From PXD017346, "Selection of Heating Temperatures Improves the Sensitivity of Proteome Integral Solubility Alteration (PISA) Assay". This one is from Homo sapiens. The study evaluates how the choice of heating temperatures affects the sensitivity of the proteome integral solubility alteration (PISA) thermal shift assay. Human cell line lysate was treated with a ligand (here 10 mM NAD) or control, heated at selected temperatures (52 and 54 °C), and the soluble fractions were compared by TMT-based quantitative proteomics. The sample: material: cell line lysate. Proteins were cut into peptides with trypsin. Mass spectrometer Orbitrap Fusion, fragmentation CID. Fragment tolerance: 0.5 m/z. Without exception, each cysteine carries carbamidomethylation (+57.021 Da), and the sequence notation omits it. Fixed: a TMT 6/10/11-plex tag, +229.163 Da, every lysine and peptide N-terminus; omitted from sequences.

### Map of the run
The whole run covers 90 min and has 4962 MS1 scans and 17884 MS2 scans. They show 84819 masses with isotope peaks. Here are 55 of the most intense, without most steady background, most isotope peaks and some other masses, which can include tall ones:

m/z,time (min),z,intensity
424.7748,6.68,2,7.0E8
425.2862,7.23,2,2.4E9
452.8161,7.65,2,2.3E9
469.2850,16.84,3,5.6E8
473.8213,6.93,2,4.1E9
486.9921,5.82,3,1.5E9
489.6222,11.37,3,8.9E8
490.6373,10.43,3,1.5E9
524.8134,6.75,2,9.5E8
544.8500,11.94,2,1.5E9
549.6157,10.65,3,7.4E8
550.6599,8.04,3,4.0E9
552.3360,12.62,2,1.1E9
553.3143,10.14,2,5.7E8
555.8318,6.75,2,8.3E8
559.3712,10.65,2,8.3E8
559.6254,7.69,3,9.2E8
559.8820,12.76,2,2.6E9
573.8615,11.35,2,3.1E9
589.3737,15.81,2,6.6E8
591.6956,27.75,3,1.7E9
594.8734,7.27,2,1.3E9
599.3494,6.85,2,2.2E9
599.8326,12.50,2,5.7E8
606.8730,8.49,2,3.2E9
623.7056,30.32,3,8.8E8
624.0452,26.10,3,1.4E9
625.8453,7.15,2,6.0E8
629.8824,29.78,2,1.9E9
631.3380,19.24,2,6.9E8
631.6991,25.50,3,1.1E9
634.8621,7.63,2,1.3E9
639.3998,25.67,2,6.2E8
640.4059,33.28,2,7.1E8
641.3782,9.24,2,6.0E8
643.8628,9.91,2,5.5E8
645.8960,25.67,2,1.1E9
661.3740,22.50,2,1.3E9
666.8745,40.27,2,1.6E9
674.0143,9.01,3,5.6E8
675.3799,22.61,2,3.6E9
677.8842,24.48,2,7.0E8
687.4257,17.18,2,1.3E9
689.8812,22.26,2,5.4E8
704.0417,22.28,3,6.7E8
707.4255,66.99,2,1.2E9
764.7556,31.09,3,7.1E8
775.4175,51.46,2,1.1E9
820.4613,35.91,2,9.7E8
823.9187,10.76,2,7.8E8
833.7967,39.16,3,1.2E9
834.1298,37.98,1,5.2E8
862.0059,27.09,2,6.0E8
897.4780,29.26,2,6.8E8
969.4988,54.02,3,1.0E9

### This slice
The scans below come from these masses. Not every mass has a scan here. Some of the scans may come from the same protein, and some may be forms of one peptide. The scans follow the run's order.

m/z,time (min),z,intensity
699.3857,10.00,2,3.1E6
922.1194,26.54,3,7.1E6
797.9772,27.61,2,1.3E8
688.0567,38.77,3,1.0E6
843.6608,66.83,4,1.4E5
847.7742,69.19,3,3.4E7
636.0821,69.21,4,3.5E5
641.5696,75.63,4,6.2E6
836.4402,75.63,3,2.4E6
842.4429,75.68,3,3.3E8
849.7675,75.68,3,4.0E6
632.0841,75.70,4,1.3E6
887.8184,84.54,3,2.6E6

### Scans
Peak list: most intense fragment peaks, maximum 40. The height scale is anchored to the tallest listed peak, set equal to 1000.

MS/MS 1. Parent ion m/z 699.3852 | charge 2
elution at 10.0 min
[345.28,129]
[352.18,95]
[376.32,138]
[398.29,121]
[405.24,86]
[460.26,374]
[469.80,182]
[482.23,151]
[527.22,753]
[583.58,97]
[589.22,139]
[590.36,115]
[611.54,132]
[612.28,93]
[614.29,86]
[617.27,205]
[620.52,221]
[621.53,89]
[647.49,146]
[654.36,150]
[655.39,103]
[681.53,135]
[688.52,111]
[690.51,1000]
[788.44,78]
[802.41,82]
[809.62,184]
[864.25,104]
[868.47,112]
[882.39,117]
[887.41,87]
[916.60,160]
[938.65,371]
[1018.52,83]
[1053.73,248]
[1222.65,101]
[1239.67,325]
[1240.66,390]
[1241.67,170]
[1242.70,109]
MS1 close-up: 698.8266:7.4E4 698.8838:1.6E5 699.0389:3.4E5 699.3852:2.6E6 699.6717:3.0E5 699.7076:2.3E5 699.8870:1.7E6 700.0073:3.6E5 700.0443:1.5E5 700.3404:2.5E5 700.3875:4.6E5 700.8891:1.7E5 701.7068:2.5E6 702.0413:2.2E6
Plausible peptides: unassigned

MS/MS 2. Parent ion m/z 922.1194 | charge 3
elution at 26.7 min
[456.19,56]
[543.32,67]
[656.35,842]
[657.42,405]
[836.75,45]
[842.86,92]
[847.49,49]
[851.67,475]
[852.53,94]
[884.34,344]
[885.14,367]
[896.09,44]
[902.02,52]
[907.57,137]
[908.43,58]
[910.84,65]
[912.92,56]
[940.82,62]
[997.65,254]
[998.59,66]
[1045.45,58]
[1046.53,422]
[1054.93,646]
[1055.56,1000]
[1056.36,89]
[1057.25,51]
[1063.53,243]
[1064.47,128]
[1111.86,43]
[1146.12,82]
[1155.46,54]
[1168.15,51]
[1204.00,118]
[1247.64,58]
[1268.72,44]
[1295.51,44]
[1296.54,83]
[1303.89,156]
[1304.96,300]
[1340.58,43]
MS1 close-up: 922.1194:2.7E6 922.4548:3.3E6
Plausible peptides: unassigned

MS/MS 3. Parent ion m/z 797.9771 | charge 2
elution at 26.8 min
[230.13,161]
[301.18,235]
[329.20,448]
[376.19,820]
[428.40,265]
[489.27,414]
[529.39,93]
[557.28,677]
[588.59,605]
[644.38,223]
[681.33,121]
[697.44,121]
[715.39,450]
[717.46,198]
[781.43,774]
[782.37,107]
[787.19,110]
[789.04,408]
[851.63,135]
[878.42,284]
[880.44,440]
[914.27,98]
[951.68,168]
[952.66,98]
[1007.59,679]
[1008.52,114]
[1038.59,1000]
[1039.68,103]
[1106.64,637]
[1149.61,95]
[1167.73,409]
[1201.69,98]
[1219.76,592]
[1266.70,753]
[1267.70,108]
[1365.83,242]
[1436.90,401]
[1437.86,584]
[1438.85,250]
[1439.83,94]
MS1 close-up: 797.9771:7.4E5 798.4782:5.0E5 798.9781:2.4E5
Plausible peptides:
1. VVESAYEVIK	0.99
Source protein: L-lactate dehydrogenase B chain (LDHB, P07195) (or a close relative)
Peak annotations:
y7+	1038.59
y1+	376.19
y9+	1266.70
b7+	1007.59
b3+	557.28
b8+	1106.64
y3+	588.59
b9+	1219.76
b5+	715.39
b1+	329.20
y5+	880.44
y2+	489.27
y8+	1167.73
precursor-H2O++	789.04
b6+	878.42
b2+	428.40
a1+	301.18
b4+	644.38
y4+	717.46
y6+	951.68
b5-H2O+	697.44
b7+ M+1	1008.52
y9+ M+1	1267.70
y7+ M+1	1039.68
y6+ M+1	952.66
b9-H2O+	1201.69
y8-H2O+	1149.61
a3+	529.39

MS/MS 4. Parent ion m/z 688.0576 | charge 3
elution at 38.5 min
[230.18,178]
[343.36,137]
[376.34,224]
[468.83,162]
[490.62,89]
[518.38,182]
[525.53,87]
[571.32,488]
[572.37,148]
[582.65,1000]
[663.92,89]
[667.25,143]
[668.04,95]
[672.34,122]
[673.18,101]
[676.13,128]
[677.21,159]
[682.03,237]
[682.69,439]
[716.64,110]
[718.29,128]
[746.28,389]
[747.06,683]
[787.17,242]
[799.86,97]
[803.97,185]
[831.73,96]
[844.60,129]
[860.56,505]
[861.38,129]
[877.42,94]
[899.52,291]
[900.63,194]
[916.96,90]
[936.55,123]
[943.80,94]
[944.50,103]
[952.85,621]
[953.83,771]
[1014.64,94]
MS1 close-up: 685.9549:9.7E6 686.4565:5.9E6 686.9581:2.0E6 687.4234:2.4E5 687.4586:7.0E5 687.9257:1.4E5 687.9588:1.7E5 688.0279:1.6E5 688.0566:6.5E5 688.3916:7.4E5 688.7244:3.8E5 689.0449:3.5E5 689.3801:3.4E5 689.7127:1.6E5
Plausible peptides:
1. ILDVNDNIPVVENK with a sodium ion in place of a proton (+21.982 Da) (unlocalised)	0.90
Source protein: Desmoglein-2 (DSG2, Q14126)
Peak annotations:
y8++	582.65
y13++	860.56
b3+	571.32
y11++	746.28
b6+	899.52
b12++	787.17
y1+	376.34
b6+ M+1	900.63
y12++	803.97
y6++	468.83
b3+ M+1	572.37
b1+	343.36
y6+	936.55
y7++	525.53

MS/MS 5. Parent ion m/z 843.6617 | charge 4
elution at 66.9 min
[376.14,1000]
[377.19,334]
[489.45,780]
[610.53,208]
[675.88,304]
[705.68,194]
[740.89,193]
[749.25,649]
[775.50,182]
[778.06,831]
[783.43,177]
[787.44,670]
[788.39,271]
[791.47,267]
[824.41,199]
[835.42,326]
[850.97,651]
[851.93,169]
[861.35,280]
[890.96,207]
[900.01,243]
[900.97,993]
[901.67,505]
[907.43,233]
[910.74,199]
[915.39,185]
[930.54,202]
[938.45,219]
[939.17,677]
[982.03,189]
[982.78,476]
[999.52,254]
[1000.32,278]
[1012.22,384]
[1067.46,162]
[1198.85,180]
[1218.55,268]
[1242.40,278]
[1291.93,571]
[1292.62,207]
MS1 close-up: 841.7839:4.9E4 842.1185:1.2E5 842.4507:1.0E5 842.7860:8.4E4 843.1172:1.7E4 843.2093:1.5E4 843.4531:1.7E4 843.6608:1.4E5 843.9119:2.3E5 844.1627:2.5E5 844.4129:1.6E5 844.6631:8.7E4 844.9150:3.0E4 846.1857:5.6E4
Plausible peptides:
1. LMANEEDADMFGFVYQDEFVSSQLK	0.90
Source protein: Plexin-A1 (PLXNA1, Q9UIW2)
Peak annotations:
y1+	376.14
y2+	489.45
b13++	850.97
y15++	1012.22
y1+ M+1	377.19
b9+	1218.55
y5+	791.47
y14++	938.45
y20++	1292.62
b15++	982.03

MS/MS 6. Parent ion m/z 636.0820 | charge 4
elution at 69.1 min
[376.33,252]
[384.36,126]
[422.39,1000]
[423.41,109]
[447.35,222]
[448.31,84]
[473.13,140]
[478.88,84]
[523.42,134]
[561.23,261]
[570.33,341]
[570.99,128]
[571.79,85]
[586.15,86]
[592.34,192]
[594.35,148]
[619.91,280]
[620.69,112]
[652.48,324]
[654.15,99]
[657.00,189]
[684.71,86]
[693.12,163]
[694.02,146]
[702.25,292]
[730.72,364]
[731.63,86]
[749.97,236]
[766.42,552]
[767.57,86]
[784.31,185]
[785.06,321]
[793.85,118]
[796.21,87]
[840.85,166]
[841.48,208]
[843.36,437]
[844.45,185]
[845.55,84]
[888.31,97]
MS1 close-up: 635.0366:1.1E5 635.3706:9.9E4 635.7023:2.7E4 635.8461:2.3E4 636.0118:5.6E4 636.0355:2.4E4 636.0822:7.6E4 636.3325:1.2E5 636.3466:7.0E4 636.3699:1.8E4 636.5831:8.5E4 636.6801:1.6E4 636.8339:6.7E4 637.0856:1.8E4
Plausible peptides:
1. GM(ox)YGIENEVFLSLPCILNAR	0.90
Source protein: L-lactate dehydrogenase B chain (LDHB, P07195)
Peak annotations:
y7++	422.39
y13++	766.42
y7+	843.36
y11++	652.48
y12++	702.25
b11++	749.97
y7+ M+1	844.45
y4+	473.13
b4+	654.15
y15++	888.31
y8++	478.88

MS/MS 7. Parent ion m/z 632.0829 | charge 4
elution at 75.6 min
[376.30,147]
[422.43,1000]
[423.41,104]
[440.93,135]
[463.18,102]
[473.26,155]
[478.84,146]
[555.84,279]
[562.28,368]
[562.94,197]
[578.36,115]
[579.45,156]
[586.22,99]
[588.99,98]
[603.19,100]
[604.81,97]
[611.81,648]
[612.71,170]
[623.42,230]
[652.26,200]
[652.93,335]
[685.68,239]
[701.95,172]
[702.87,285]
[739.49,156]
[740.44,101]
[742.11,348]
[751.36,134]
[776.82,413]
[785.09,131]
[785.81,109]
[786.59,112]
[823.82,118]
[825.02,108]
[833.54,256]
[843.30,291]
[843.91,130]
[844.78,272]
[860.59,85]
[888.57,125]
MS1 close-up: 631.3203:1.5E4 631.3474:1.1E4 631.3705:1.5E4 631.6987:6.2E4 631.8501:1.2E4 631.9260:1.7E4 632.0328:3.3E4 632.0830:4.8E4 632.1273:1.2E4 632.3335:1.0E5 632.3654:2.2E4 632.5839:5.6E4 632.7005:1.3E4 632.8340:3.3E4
Against scan 6, the neutral mass is about 16.00 Da lighter. Recurring here: scan 6's y4+, y7+, y7++, y8++, y11++ and y12++. Moved by the same mass, divided by the ion's charge: that scan's b11++ to 742.11.
Plausible peptides:
1. GMYGIENEVFLSLPCILNAR	0.90
Source protein: L-lactate dehydrogenase B chain (LDHB, P07195)
Peak annotations:
y7++	422.43
b9++	611.81
b8++	562.28
b11++	742.11
y7+	843.30
y11++	652.26
y12++	701.95
y4+	473.26
y8++	478.84
b5+	751.36
y5+	586.22

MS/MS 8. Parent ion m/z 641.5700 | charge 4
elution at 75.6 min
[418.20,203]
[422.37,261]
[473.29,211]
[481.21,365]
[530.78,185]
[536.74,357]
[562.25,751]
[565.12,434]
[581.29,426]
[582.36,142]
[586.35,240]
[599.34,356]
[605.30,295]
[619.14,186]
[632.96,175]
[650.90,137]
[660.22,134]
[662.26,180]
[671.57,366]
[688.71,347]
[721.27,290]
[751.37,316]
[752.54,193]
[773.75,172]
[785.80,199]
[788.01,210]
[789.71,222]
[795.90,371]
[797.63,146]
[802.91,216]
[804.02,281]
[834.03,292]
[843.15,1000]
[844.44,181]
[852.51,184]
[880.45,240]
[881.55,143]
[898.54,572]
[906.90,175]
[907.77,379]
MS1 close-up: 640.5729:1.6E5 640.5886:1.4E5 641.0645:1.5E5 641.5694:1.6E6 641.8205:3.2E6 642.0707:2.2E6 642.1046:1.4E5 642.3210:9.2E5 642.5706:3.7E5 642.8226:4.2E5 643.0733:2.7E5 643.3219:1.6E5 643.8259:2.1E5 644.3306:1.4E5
Plausible peptides: none found

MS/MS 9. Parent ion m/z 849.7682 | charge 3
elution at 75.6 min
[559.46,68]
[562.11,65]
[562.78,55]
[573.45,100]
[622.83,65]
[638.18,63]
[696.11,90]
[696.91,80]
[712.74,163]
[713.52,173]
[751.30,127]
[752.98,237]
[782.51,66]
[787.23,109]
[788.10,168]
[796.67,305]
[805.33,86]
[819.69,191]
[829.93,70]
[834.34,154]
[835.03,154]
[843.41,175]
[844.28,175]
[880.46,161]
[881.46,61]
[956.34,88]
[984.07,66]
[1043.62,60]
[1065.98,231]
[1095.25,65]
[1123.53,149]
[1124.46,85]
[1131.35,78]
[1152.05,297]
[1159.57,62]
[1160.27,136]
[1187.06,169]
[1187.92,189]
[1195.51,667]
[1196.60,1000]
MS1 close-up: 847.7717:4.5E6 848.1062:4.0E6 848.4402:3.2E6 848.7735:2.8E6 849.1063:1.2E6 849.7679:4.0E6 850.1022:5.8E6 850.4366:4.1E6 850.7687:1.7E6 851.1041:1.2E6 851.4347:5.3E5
Plausible peptides: no peptide assigned

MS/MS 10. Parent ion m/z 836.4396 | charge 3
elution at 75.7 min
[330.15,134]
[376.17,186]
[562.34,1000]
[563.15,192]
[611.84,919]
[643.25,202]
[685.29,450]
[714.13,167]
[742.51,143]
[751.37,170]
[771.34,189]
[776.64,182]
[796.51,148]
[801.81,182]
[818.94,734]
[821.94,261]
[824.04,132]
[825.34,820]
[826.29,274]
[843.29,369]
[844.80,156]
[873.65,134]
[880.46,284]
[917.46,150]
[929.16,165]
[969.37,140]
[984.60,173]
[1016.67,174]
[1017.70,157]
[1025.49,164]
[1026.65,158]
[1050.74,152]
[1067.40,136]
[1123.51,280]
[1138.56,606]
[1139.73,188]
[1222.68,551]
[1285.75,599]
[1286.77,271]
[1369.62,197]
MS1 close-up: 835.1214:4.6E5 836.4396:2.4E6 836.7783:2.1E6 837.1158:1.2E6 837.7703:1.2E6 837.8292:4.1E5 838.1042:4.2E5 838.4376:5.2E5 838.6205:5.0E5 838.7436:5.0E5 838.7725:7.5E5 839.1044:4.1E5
Plausible peptides:
1. GMYGIENEVFLS(-h2o)LPCILNAR	0.40
Source protein: L-lactate dehydrogenase B chain (LDHB, P07195), if the peptide is right
Peak annotations:
b8++	562.34
b9++	611.84
y7-H2O+	825.34
y10+	1138.56
y11+	1285.75
b9+	1222.68
b10++	685.29
y7+	843.29
b6+	880.46
b8+	1123.51
y7-H2O+ M+1	826.29
y11+ M+1	1286.77
y11++	643.25
b10+	1369.62
y10+ M+1	1139.73
b5++	376.17
b12++	776.64
b5+	751.37
y9+	1025.49
b13-H2O++	824.04

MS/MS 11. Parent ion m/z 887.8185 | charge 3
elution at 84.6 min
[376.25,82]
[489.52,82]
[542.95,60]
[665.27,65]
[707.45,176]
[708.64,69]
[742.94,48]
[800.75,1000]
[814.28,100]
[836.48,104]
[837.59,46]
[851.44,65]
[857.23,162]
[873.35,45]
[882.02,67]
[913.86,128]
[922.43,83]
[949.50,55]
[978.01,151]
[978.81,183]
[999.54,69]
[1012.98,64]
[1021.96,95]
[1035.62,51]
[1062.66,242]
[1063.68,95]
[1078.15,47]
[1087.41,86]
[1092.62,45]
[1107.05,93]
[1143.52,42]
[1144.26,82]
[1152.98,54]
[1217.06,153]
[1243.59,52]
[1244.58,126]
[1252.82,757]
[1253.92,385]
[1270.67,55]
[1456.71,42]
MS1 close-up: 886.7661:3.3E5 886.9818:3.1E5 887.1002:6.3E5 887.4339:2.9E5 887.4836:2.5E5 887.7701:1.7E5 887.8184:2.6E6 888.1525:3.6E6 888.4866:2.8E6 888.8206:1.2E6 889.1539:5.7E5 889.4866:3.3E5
Plausible peptides:
1. GYTNWAIGLSVADLIESMLK plus a sodium ion in place of a proton (+21.982 Da), site not determined	0.90
Source protein: L-lactate dehydrogenase B chain (LDHB, P07195)
Peak annotations:
b13++	800.75
y7+	1062.66
y4+	707.45
b14++	857.23
b16++	978.01
b15++	913.86
y5+	836.48
y13++	814.28
y7+ M+1	1063.68
b17++	1021.96
y18++	1107.05
b18++	1087.41
b6+	922.43
y1+	376.25
y2+	489.52
y4+ M+1	708.64
y16++	999.54
precursor-H2O+++	882.02
b4+	665.27
b5+	851.44
y9+	1270.67
y6+	949.50
b7+	1035.62
b18-H2O++	1078.15
y5+ M+1	837.59
b8+	1092.62
y11+	1456.71
b19++	1143.52

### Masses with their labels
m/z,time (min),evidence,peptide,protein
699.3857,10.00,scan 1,unknown,-
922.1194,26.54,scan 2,unknown,-
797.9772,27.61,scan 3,VVESAYEVIK,LDHB (or a close relative)
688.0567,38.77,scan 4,ILDVNDNIPVVENK + a sodium ion in place of a proton (+21.982 Da) (site open),DSG2
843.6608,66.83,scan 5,LMANEEDADMFGFVYQDEFVSSQLK,PLXNA1
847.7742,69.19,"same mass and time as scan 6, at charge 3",GM(ox)YGIENEVFLSLPCILNAR,LDHB
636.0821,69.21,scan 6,GM(ox)YGIENEVFLSLPCILNAR,LDHB
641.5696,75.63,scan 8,unknown,-
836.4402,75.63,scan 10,GMYGIENEVFLS(-h2o)LPCILNAR (only a guess),"LDHB, if the peptide is right"
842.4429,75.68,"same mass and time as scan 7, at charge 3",GMYGIENEVFLSLPCILNAR,LDHB
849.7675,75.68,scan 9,unknown,-
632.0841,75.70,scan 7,GMYGIENEVFLSLPCILNAR,LDHB
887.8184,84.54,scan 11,GYTNWAIGLSVADLIESMLK with a sodium ion in place of a proton (+21.982 Da); the site is not settled,LDHB

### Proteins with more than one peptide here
- Scans 3, 6, 7 and 11: 3 peptides of L-lactate dehydrogenase B chain (LDHB, P07195). These scans cover residues 235-244, 247-266 and 280-299 of its 334 residues. 1 of the peptides could also come from a close relative. Scan 10 may belong here too.